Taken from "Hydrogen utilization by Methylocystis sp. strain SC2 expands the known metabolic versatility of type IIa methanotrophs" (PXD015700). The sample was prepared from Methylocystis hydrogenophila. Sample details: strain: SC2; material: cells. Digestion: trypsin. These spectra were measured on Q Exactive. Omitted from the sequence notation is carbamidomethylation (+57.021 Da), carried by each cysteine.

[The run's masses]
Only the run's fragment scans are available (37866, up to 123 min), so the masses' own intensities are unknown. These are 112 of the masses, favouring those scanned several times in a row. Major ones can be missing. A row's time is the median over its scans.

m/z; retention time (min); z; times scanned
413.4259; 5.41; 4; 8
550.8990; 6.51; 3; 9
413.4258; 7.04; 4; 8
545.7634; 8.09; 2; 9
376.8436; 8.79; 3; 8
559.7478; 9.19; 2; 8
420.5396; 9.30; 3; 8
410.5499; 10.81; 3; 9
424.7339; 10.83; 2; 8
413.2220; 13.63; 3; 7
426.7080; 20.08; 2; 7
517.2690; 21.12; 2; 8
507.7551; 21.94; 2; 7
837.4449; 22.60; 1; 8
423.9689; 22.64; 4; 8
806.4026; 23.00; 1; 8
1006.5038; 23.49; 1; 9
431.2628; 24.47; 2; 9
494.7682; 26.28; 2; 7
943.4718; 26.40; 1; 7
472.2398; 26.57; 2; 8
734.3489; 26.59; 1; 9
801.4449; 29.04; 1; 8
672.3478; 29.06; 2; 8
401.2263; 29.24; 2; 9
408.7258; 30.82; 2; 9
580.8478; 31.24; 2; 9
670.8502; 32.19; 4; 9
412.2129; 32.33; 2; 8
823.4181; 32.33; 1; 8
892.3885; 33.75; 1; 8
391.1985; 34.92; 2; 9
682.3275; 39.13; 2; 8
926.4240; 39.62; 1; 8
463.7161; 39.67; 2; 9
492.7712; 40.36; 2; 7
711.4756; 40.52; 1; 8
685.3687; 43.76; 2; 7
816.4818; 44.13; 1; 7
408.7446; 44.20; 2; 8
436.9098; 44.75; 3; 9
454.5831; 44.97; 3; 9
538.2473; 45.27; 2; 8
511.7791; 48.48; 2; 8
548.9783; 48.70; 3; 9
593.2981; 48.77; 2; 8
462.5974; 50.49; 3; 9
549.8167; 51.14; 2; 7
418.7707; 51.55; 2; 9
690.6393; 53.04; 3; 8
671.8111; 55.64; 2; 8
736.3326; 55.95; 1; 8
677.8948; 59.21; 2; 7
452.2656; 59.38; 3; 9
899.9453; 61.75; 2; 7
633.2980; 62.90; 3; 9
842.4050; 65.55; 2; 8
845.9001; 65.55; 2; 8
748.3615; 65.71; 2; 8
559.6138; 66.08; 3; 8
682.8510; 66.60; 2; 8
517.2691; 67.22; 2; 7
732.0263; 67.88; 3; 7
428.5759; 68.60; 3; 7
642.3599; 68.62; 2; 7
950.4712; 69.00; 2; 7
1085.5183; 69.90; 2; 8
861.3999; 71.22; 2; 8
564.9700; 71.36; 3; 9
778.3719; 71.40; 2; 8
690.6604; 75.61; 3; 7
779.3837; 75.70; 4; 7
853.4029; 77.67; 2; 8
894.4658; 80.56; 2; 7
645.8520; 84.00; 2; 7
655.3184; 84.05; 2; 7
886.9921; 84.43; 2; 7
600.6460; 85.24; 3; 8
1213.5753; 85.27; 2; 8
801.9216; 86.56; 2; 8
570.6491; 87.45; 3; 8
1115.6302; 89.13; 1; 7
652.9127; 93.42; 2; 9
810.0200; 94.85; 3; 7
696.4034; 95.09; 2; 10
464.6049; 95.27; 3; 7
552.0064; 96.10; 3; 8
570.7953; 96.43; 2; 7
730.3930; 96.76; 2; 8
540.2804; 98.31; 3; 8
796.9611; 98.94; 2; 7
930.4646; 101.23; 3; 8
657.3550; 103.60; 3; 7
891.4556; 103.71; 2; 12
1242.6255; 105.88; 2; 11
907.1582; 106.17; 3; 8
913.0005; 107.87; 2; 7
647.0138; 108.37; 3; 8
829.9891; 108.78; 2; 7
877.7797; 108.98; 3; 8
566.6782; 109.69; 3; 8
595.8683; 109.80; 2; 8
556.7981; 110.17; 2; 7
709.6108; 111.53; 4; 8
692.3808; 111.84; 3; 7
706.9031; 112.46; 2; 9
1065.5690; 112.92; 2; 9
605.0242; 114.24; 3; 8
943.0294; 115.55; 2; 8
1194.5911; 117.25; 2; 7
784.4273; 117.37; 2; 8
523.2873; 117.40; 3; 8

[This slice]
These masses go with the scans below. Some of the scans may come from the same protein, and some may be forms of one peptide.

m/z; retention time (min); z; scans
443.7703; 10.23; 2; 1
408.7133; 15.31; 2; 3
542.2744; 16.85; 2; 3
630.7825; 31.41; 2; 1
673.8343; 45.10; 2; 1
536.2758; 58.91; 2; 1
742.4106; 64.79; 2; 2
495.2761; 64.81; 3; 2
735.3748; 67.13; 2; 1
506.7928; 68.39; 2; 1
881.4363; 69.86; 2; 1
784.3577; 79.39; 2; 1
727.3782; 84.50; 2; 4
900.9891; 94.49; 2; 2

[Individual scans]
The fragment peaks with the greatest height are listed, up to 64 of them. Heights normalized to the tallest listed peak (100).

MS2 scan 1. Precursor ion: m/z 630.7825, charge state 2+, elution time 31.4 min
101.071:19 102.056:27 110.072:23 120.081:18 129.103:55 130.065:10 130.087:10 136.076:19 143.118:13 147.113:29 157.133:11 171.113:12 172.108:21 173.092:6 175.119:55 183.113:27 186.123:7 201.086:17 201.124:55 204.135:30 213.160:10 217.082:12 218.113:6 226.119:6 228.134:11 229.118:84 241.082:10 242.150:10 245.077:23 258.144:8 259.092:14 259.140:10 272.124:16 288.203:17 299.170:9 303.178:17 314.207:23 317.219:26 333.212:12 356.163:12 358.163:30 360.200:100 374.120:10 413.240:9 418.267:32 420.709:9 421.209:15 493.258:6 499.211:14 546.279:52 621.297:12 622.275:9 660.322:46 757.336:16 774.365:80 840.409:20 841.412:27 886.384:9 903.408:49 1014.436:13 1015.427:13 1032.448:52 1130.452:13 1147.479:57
Proposed sequence: LDEENNWGQR (0.99)
Explained peaks: 175.119 -> y(1); 303.178 -> y(2); 360.200 -> y(3); 546.279 -> y(4); 660.322 -> y(5); 774.365 -> y(6); 903.408 -> y(7); 1032.448 -> y(8); 1147.479 -> y(9); 229.118 -> b(2); 358.163 -> b(3); 757.336 -> y(6)-NH3; 886.384 -> y(7)-NH3; 1014.436 -> y(8)-H2O; 1015.427 -> y(8)-NH3; 1130.452 -> y(9)-NH3; 201.124 -> a(2); 622.275 -> precursor-NH3^2; 217.082 -> int(DE-CO); 241.082 -> int(EE-H2O); 245.077 -> int(DE); 259.092 -> int(EE); 374.120 -> int(DEE); 101.071 -> Imm-Q; 102.056 -> Imm-E

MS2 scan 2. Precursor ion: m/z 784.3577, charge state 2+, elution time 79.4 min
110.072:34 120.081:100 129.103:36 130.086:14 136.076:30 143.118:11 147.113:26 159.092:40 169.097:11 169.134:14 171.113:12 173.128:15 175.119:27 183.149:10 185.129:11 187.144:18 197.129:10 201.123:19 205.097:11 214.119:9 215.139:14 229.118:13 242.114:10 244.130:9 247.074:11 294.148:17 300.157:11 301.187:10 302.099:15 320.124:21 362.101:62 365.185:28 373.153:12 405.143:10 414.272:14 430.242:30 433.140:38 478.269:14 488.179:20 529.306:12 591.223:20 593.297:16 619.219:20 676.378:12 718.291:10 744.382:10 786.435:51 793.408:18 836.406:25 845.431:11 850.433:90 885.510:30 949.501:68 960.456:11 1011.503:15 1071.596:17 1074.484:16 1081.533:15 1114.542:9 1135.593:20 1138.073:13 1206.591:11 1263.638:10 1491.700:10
Proposed sequence: MDDAWVGSIDIAM(+15.99)K (0.99)
Explained peaks: 147.113 -> y(1); 294.148 -> y(2); 365.185 -> y(3); 478.269 -> y(4); 593.297 -> y(5); 793.408 -> y(7); 850.433 -> y(8); 949.501 -> y(9); 247.074 -> b(2); 362.101 -> b(3); 433.140 -> b(4); 619.219 -> b(5); 718.291 -> b(6); 129.103 -> y(1)-H2O; 130.086 -> y(1)-NH3; 301.187 -> y(3)-CH4SO; 414.272 -> y(4)-CH4SO; 786.435 -> y(8)-CH4SO; 885.510 -> y(9)-CH4SO; 405.143 -> a(4); 591.223 -> a(5); 244.130 -> int(VGS); 300.157 -> int(DIA); 302.099 -> int(DDA); 373.153 -> int(DAW); 488.179 -> int(DDAW); 159.092 -> Imm-W

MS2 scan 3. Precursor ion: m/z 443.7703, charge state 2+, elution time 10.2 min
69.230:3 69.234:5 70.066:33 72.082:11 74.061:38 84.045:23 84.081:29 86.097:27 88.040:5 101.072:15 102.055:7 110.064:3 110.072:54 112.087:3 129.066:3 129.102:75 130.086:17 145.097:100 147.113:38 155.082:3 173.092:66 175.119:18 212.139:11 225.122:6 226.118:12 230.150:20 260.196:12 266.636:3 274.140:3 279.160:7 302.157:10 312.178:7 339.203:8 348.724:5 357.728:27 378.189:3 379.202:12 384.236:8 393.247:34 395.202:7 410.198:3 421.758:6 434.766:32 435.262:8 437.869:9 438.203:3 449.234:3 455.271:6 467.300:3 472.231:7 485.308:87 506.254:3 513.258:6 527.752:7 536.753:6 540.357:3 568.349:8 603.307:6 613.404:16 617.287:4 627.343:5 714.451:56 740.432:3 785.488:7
Proposed sequence: TATKPQIK (0.99)
Explained peaks: 147.113 -> y(1); 260.196 -> y(2); 485.308 -> y(4); 613.404 -> y(5); 714.451 -> y(6); 357.728 -> y(6)^2; 785.488 -> y(7); 393.247 -> y(7)^2; 173.092 -> b(2); 274.140 -> b(3); 627.343 -> b(6); 740.432 -> b(7); 129.102 -> y(1)-H2O; 130.086 -> y(1)-NH3; 467.300 -> y(4)-H2O; 348.724 -> y(6)-H2O^2; 155.082 -> b(2)-H2O; 74.061 -> a(1); 145.097 -> a(2); 434.766 -> precursor-H2O^2; 435.262 -> precursor-NH3^2; 212.139 -> int(TK-H2O); 226.118 -> int(PQ); 230.150 -> int(TK); 339.203 -> int(PQI); 70.066 -> Imm-P; 84.045 -> Imm-Q-NH3; 84.081 -> Imm-K-NH3; 86.097 -> Imm-L/I; 101.072 -> Imm-Q

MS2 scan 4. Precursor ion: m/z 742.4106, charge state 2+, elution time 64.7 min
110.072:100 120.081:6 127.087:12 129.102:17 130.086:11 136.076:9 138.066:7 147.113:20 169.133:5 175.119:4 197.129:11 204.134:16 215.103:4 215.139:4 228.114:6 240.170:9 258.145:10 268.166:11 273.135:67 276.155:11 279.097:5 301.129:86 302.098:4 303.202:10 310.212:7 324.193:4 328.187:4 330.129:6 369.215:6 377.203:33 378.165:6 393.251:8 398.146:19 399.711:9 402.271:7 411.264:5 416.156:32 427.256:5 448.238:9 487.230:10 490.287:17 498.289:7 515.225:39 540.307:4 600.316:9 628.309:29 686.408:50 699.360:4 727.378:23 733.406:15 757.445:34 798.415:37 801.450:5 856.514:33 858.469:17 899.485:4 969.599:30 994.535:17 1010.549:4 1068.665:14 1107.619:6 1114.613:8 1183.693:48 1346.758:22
Proposed sequence: HYDVIVAPVITEK (0.99)
Explained peaks: 147.113 -> y(1); 276.155 -> y(2); 377.203 -> y(3); 490.287 -> y(4); 686.408 -> y(6); 757.445 -> y(7); 856.514 -> y(8); 969.599 -> y(9); 1068.665 -> y(10); 1183.693 -> y(11); 1346.758 -> y(12); 301.129 -> b(2); 416.156 -> b(3); 515.225 -> b(4); 628.309 -> b(5); 727.378 -> b(6); 798.415 -> b(7); 399.711 -> b(7)^2; 448.238 -> b(8)^2; 994.535 -> b(9); 1107.619 -> b(10); 129.102 -> y(1)-H2O; 130.086 -> y(1)-NH3; 258.145 -> y(2)-H2O; 398.146 -> b(3)-H2O; 273.135 -> a(2); 487.230 -> a(4); 600.316 -> a(5); 733.406 -> precursor-H2O^2; 169.133 -> int(PV-CO); 197.129 -> int(PV); 215.103 -> int(DV); 215.139 -> int(IT); 268.166 -> int(VAP); 279.097 -> int(YD); 310.212 -> int(PVI); 328.187 -> int(DVI); 378.165 -> int(YDV); 427.256 -> int(DVIV); 110.072 -> Imm-H; 136.076 -> Imm-Y

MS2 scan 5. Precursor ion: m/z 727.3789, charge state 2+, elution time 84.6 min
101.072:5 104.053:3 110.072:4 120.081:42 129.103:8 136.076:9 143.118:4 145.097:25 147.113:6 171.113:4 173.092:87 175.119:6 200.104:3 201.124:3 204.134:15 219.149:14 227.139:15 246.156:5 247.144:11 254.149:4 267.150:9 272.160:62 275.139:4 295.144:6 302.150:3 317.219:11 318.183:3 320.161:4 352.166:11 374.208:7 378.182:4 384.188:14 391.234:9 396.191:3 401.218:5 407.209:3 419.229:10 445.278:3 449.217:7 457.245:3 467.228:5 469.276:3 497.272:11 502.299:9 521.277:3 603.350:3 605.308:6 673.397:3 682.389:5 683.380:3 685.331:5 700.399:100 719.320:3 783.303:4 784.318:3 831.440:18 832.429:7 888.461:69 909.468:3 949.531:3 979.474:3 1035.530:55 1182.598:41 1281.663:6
Proposed sequence: TAVFFGMPTGQIGK (0.99)
Explained peaks: 147.113 -> y(1); 204.134 -> y(2); 317.219 -> y(3); 445.278 -> y(4); 502.299 -> y(5); 603.350 -> y(6); 700.399 -> y(7); 831.440 -> y(8); 888.461 -> y(9); 1035.530 -> y(10); 1182.598 -> y(11); 1281.663 -> y(12); 173.092 -> b(2); 272.160 -> b(3); 419.229 -> b(4); 129.103 -> y(1)-H2O; 682.389 -> y(7)-H2O; 254.149 -> b(3)-H2O; 401.218 -> b(4)-H2O; 605.308 -> b(6)-H2O; 145.097 -> a(2); 391.234 -> a(4); 143.118 -> int(AV-CO); 171.113 -> int(AV); 219.149 -> int(VF-CO); 247.144 -> int(VF); 267.150 -> int(FF-CO); 295.144 -> int(FF); 318.183 -> int(AVF); 352.166 -> int(FFG); 384.188 -> int(PTGQ); 497.272 -> int(PTGQI); 101.072 -> Imm-Q; 104.053 -> Imm-M; 120.081 -> Imm-F

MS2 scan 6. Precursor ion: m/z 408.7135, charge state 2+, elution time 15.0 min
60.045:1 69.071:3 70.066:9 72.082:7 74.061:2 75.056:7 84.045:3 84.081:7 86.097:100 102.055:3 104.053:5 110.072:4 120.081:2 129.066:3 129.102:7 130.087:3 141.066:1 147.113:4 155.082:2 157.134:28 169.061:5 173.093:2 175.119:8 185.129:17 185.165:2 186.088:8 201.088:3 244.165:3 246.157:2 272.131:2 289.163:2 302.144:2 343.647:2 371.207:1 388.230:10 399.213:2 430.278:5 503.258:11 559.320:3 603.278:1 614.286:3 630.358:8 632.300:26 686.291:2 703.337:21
Proposed sequence: IAEDVNR (0.98)
Explained peaks: 175.119 -> y(1); 289.163 -> y(2); 388.230 -> y(3); 503.258 -> y(4); 632.300 -> y(5); 703.337 -> y(6); 185.129 -> b(2); 371.207 -> y(3)-NH3; 614.286 -> y(5)-H2O; 157.134 -> a(2); 173.093 -> int(AE-CO); 201.088 -> int(AE); 72.082 -> Imm-V; 84.045 -> Imm-E-H2O; 86.097 -> Imm-L/I; 102.055 -> Imm-E

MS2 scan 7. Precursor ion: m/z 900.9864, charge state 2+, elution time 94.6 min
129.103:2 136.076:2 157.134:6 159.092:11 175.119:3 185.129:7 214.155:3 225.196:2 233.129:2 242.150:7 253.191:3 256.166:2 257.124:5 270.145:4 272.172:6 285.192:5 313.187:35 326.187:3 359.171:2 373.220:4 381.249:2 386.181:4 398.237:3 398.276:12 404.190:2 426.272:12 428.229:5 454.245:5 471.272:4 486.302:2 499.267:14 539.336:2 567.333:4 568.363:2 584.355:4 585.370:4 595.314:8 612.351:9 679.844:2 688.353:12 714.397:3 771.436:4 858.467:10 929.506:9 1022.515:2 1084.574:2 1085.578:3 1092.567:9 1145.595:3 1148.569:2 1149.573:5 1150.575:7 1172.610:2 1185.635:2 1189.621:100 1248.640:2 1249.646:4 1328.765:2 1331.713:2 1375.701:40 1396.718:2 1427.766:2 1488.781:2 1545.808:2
Proposed sequence: AIAGIWPYASGEVLTPR (0.99)
Explained peaks: 175.119 -> y(1); 272.172 -> y(2); 373.220 -> y(3); 486.302 -> y(4); 585.370 -> y(5); 771.436 -> y(7); 858.467 -> y(8); 929.506 -> y(9); 1092.567 -> y(10); 1189.621 -> y(11); 595.314 -> y(11)^2; 1375.701 -> y(12); 688.353 -> y(12)^2; 1488.781 -> y(13); 1545.808 -> y(14); 185.129 -> b(2); 256.166 -> b(3); 313.187 -> b(4); 426.272 -> b(5); 612.351 -> b(6); 679.844 -> y(12)-NH3^2; 157.134 -> a(2); 285.192 -> a(4); 398.276 -> a(5); 584.355 -> a(6); 242.150 -> int(IAG); 428.229 -> int(AGIW); 454.245 -> int(GIWP); 136.076 -> Imm-Y; 159.092 -> Imm-W

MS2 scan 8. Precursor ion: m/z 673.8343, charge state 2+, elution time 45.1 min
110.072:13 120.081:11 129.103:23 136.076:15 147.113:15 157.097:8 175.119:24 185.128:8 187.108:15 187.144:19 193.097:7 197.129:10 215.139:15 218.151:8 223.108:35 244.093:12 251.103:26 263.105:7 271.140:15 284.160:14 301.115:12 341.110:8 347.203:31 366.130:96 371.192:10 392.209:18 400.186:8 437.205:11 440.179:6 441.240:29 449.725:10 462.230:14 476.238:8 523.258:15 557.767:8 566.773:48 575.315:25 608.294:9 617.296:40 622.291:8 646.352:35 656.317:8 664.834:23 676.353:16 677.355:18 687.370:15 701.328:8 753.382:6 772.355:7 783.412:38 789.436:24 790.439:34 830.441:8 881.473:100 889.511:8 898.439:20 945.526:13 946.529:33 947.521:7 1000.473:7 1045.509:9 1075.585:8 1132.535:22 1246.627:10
Proposed sequence: LTSFDHAIDTAR (0.90)
Explained peaks: 175.119 -> y(1); 347.203 -> y(3); 462.230 -> y(4); 575.315 -> y(5); 646.352 -> y(6); 783.412 -> y(7); 392.209 -> y(7)^2; 898.439 -> y(8); 449.725 -> y(8)^2; 1045.509 -> y(9); 523.258 -> y(9)^2; 1132.535 -> y(10); 566.773 -> y(10)^2; 617.296 -> y(11)^2; 215.139 -> b(2); 701.328 -> b(6); 772.355 -> b(7); 1000.473 -> b(9); 557.767 -> y(10)-H2O^2; 608.294 -> y(11)-H2O^2; 197.129 -> b(2)-H2O; 284.160 -> b(3)-H2O; 187.144 -> a(2); 664.834 -> precursor-H2O^2; 185.128 -> int(AI); 110.072 -> Imm-H; 120.081 -> Imm-F
Further peaks fit a co-eluting peptide: VGNEGVITVEEAK [z=2] - 147.113 -> y(1); 157.097 -> b(2); 218.151 -> y(2); 271.140 -> b(3); 400.186 -> b(4); 476.238 -> y(4); 676.353 -> y(6); 789.436 -> y(7); 945.526 -> y(9)

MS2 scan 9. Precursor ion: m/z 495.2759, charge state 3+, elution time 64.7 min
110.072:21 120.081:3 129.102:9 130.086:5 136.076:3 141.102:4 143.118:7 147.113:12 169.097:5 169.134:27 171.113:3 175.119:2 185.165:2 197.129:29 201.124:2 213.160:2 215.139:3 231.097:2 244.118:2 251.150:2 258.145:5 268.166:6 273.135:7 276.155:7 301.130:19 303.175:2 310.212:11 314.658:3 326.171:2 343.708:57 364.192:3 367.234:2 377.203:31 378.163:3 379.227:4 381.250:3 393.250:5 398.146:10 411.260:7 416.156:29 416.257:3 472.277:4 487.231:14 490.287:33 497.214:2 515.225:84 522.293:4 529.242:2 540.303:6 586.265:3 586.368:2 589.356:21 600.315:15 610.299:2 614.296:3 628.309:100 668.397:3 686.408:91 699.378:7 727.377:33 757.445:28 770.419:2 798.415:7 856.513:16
Same neutral mass as scan 4, at another charge and at about the same time. Recurring here: scan 4's b(7), y(1), y(2), y(3), y(4), y(6), y(7) and y(8).
Proposed sequence: HYDVIVAPVITEK (0.99)
Explained peaks: 147.113 -> y(1); 276.155 -> y(2); 377.203 -> y(3); 490.287 -> y(4); 589.356 -> y(5); 686.408 -> y(6); 343.708 -> y(6)^2; 757.445 -> y(7); 379.227 -> y(7)^2; 856.513 -> y(8); 301.130 -> b(2); 416.156 -> b(3); 515.225 -> b(4); 628.309 -> b(5); 314.658 -> b(5)^2; 727.377 -> b(6); 364.192 -> b(6)^2; 798.415 -> b(7); 129.102 -> y(1)-H2O; 130.086 -> y(1)-NH3; 258.145 -> y(2)-H2O; 472.277 -> y(4)-H2O; 668.397 -> y(6)-H2O; 398.146 -> b(3)-H2O; 497.214 -> b(4)-H2O; 610.299 -> b(5)-H2O; 273.135 -> a(2); 487.231 -> a(4); 600.315 -> a(5); 699.378 -> a(6); 770.419 -> a(7); 141.102 -> int(AP-CO); 143.118 -> int(VA-CO); 169.097 -> int(AP); 169.134 -> int(PV-CO); 171.113 -> int(VA); 185.165 -> int(VI-CO); 197.129 -> int(PV); 213.160 -> int(VI); 215.139 -> int(IT); 231.097 -> int(TE); 268.166 -> int(VAP); 310.212 -> int(PVI); 367.234 -> int(VAPV); 378.163 -> int(YDV); 381.250 -> int(IVAP); 411.260 -> int(PVIT); 540.303 -> int(PVITE); 110.072 -> Imm-H; 136.076 -> Imm-Y

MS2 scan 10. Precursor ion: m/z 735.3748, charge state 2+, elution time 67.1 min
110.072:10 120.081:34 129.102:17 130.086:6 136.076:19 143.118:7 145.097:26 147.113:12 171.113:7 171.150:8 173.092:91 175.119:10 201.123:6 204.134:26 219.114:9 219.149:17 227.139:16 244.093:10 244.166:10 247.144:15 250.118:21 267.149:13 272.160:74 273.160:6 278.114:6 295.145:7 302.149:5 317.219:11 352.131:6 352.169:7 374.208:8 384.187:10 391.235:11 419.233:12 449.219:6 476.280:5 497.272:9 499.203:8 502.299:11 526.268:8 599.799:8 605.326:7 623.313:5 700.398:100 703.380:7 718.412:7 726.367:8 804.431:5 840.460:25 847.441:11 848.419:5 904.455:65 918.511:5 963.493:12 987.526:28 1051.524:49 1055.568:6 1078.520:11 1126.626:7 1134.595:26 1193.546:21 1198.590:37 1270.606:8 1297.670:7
Compared with scan 5, this peptide measures about 15.99 Da heavier. Shared peaks include scan 5's b(2), b(3), b(4), y(1), y(2), y(3), y(5) and y(7). Moved by the same mass: scan 5's y(8) to 847.441, y(9) to 904.455, y(10) to 1051.524, y(11) to 1198.590, y(12) to 1297.670.
Proposed sequence: TAVFFGM(+15.99)PTGQIGK (0.99)
Explained peaks: 147.113 -> y(1); 204.134 -> y(2); 317.219 -> y(3); 502.299 -> y(5); 700.398 -> y(7); 847.441 -> y(8); 904.455 -> y(9); 1051.524 -> y(10); 526.268 -> y(10)^2; 1198.590 -> y(11); 599.799 -> y(11)^2; 1297.670 -> y(12); 173.092 -> b(2); 272.160 -> b(3); 419.233 -> b(4); 623.313 -> b(6); 129.102 -> y(1)-H2O; 130.086 -> y(1)-NH3; 840.460 -> y(9)-CH4SO; 987.526 -> y(10)-CH4SO; 1134.595 -> y(11)-CH4SO; 145.097 -> a(2); 244.166 -> a(3); 391.235 -> a(4); 703.380 -> precursor-CH4SO^2; 726.367 -> precursor-H2O^2; 143.118 -> int(AV-CO); 171.113 -> int(AV); 219.149 -> int(VF-CO); 247.144 -> int(VF); 267.149 -> int(FF-CO); 295.145 -> int(FF); 352.131 -> int(FGM(+15.99)); 384.187 -> int(PTGQ); 497.272 -> int(PTGQI); 499.203 -> int(FFGM(+15.99)); 120.081 -> Imm-F

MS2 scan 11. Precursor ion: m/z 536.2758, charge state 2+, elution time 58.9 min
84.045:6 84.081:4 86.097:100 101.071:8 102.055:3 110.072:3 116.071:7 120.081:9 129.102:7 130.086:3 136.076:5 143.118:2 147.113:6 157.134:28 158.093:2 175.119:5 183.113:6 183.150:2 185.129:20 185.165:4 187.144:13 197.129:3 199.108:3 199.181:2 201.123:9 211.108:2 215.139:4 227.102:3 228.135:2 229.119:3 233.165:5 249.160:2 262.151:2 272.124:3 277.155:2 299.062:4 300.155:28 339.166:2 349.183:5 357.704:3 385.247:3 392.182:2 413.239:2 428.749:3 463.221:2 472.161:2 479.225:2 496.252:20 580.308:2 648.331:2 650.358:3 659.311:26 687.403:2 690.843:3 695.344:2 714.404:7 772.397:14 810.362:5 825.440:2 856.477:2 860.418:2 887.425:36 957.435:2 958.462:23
Proposed sequence: IADLYFSSR (0.99)
Explained peaks: 175.119 -> y(1); 262.151 -> y(2); 349.183 -> y(3); 496.252 -> y(4); 659.311 -> y(5); 772.397 -> y(6); 887.425 -> y(7); 958.462 -> y(8); 185.129 -> b(2); 300.155 -> b(3); 413.239 -> b(4); 158.093 -> y(1)-NH3; 479.225 -> y(4)-NH3; 157.134 -> a(2); 385.247 -> a(4); 201.123 -> int(DL-CO); 229.119 -> int(DL); 249.160 -> int(LY-CO); 277.155 -> int(LY); 392.182 -> int(DLY); 463.221 -> int(ADLY); 86.097 -> Imm-L/I; 120.081 -> Imm-F; 136.076 -> Imm-Y

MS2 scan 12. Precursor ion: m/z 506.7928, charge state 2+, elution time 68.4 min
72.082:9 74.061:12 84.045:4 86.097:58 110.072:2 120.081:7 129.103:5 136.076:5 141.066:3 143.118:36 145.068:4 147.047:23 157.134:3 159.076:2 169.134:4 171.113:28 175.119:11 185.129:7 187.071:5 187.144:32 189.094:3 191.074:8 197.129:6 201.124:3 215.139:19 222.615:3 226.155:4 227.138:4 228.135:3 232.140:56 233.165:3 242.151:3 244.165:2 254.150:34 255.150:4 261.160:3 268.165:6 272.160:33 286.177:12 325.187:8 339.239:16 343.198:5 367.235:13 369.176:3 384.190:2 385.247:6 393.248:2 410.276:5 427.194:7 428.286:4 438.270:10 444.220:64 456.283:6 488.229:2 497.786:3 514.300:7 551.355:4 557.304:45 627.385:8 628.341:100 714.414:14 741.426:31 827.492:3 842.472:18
Proposed sequence: GLTLALPDGR (0.99)
Explained peaks: 175.119 -> y(1); 232.140 -> y(2); 444.220 -> y(4); 557.304 -> y(5); 628.341 -> y(6); 741.426 -> y(7); 842.472 -> y(8); 171.113 -> b(2); 272.160 -> b(3); 385.247 -> b(4); 456.283 -> b(5); 427.194 -> y(4)-NH3; 254.150 -> b(3)-H2O; 367.235 -> b(4)-H2O; 438.270 -> b(5)-H2O; 551.355 -> b(6)-H2O; 143.118 -> a(2); 244.165 -> a(3); 428.286 -> a(5); 497.786 -> precursor-H2O^2; 157.134 -> int(LA-CO); 185.129 -> int(LA); 187.144 -> int(LT-CO); 197.129 -> int(LT-H2O); 215.139 -> int(LT); 268.165 -> int(TLA-H2O); 286.177 -> int(TLA); 74.061 -> Imm-T; 86.097 -> Imm-L/I

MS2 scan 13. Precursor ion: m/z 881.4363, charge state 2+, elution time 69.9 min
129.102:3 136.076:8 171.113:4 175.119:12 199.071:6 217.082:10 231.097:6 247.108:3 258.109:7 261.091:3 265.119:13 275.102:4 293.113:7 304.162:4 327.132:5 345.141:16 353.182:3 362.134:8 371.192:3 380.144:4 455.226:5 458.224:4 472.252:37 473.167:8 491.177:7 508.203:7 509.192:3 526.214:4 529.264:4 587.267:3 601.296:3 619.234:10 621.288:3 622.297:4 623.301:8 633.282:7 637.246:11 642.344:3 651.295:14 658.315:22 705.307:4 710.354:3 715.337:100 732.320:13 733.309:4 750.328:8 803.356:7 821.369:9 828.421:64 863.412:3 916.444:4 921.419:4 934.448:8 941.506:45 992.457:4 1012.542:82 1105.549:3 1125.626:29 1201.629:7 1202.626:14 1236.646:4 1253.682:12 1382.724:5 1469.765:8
Proposed sequence: EYSEQIALLGGEPAER (0.99)
Explained peaks: 175.119 -> y(1); 304.162 -> y(2); 472.252 -> y(4); 601.296 -> y(5); 658.315 -> y(6); 715.337 -> y(7); 828.421 -> y(8); 941.506 -> y(9); 1012.542 -> y(10); 1125.626 -> y(11); 1253.682 -> y(12); 1382.724 -> y(13); 1469.765 -> y(14); 293.113 -> b(2); 380.144 -> b(3); 509.192 -> b(4); 637.246 -> b(5); 750.328 -> b(6); 821.369 -> b(7); 934.448 -> b(8); 455.226 -> y(4)-NH3; 275.102 -> b(2)-H2O; 362.134 -> b(3)-H2O; 491.177 -> b(4)-H2O; 619.234 -> b(5)-H2O; 732.320 -> b(6)-H2O; 733.309 -> b(6)-NH3; 803.356 -> b(7)-H2O; 916.444 -> b(8)-H2O; 265.119 -> a(2); 171.113 -> int(LG); 199.071 -> int(SE-H2O); 217.082 -> int(SE); 258.109 -> int(EQ); 327.132 -> int(SEQ-H2O); 345.141 -> int(SEQ); 353.182 -> int(EQI-H2O); 371.192 -> int(EQI); 458.224 -> int(SEQI); 508.203 -> int(YSEQ); 136.076 -> Imm-Y

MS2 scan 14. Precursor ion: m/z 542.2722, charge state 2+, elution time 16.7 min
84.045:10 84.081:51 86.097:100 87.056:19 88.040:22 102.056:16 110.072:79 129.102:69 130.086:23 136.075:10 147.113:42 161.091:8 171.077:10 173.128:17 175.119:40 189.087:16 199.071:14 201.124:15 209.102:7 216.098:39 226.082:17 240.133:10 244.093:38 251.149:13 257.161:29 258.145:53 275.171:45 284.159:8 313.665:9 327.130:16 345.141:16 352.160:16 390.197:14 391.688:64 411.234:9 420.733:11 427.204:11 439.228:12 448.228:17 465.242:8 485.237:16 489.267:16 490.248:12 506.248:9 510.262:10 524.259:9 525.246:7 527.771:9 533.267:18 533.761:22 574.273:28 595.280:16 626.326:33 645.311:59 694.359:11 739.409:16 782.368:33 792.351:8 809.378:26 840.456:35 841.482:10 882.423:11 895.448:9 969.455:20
Proposed sequence: STLHAFHDR (0.99)
Explained peaks: 175.119 -> y(1); 427.204 -> y(3); 574.273 -> y(4); 645.311 -> y(5); 782.368 -> y(6); 391.688 -> y(6)^2; 895.448 -> y(7); 448.228 -> y(7)^2; 189.087 -> b(2); 439.228 -> b(4); 510.262 -> b(5); 171.077 -> b(2)-H2O; 284.159 -> b(3)-H2O; 161.091 -> a(2); 411.234 -> a(4); 533.267 -> precursor-H2O^2; 533.761 -> precursor-NH3^2; 86.097 -> Imm-L/I; 88.040 -> Imm-D; 110.072 -> Imm-H

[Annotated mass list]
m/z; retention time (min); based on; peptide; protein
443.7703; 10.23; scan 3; TATKPQIK; rplW
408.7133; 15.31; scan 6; IAEDVNR; ABC transporter ATP-binding protein/permease (A0A3G8M0I2)
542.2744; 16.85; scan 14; STLHAFHDR; ABC transporter ATP-binding protein/permease (A0A3G8M0I2)
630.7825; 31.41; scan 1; LDEENNWGQR; ABC transporter ATP-binding protein/permease (A0A3G8M0I2)
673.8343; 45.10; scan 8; LTSFDHAIDTAR; a variant or close relative of ABC transporter ATP-binding protein/permease (A0A3G8M0I2)
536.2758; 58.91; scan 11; IADLYFSSR; ABC transporter ATP-binding protein/permease (A0A3G8M0I2)
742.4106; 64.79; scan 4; HYDVIVAPVITEK; rplW
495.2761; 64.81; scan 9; HYDVIVAPVITEK; rplW
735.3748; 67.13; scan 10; TAVFFGM(+15.99)PTGQIGK; Heme-binding protein (A0A3G8M790)
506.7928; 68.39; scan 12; GLTLALPDGR; ABC transporter ATP-binding protein/permease (A0A3G8M0I2)
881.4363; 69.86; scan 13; EYSEQIALLGGEPAER; ABC transporter ATP-binding protein/permease (A0A3G8M0I2)
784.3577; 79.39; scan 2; MDDAWVGSIDIAM(+15.99)K; Heme-binding protein (A0A3G8M790)
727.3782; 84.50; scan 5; TAVFFGMPTGQIGK; Heme-binding protein (A0A3G8M790)
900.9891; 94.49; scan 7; AIAGIWPYASGEVLTPR; ABC transporter ATP-binding protein/permease (A0A3G8M0I2)

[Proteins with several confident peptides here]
- Scans 1, 6, 7, 8, 11, 12, 13 and 14: 8 peptides of ABC transporter ATP-binding protein/permease (EHO51_00805, A0A3G8M0I2, Methylocystis rosea) or of its close relatives.
- Scans 2, 5 and 10: 2 peptides of Heme-binding protein (EHO51_14035, A0A3G8M790, Methylocystis rosea). These scans cover residues 43-56 and 60-73 of its 144 residues.
- Scans 3, 4 and 9: 2 peptides of Large ribosomal subunit protein uL23 (rplW, A0ABX6EIG2, Methylocystis rosea). These scans cover residues 7-19 and 36-43 of its 98 residues.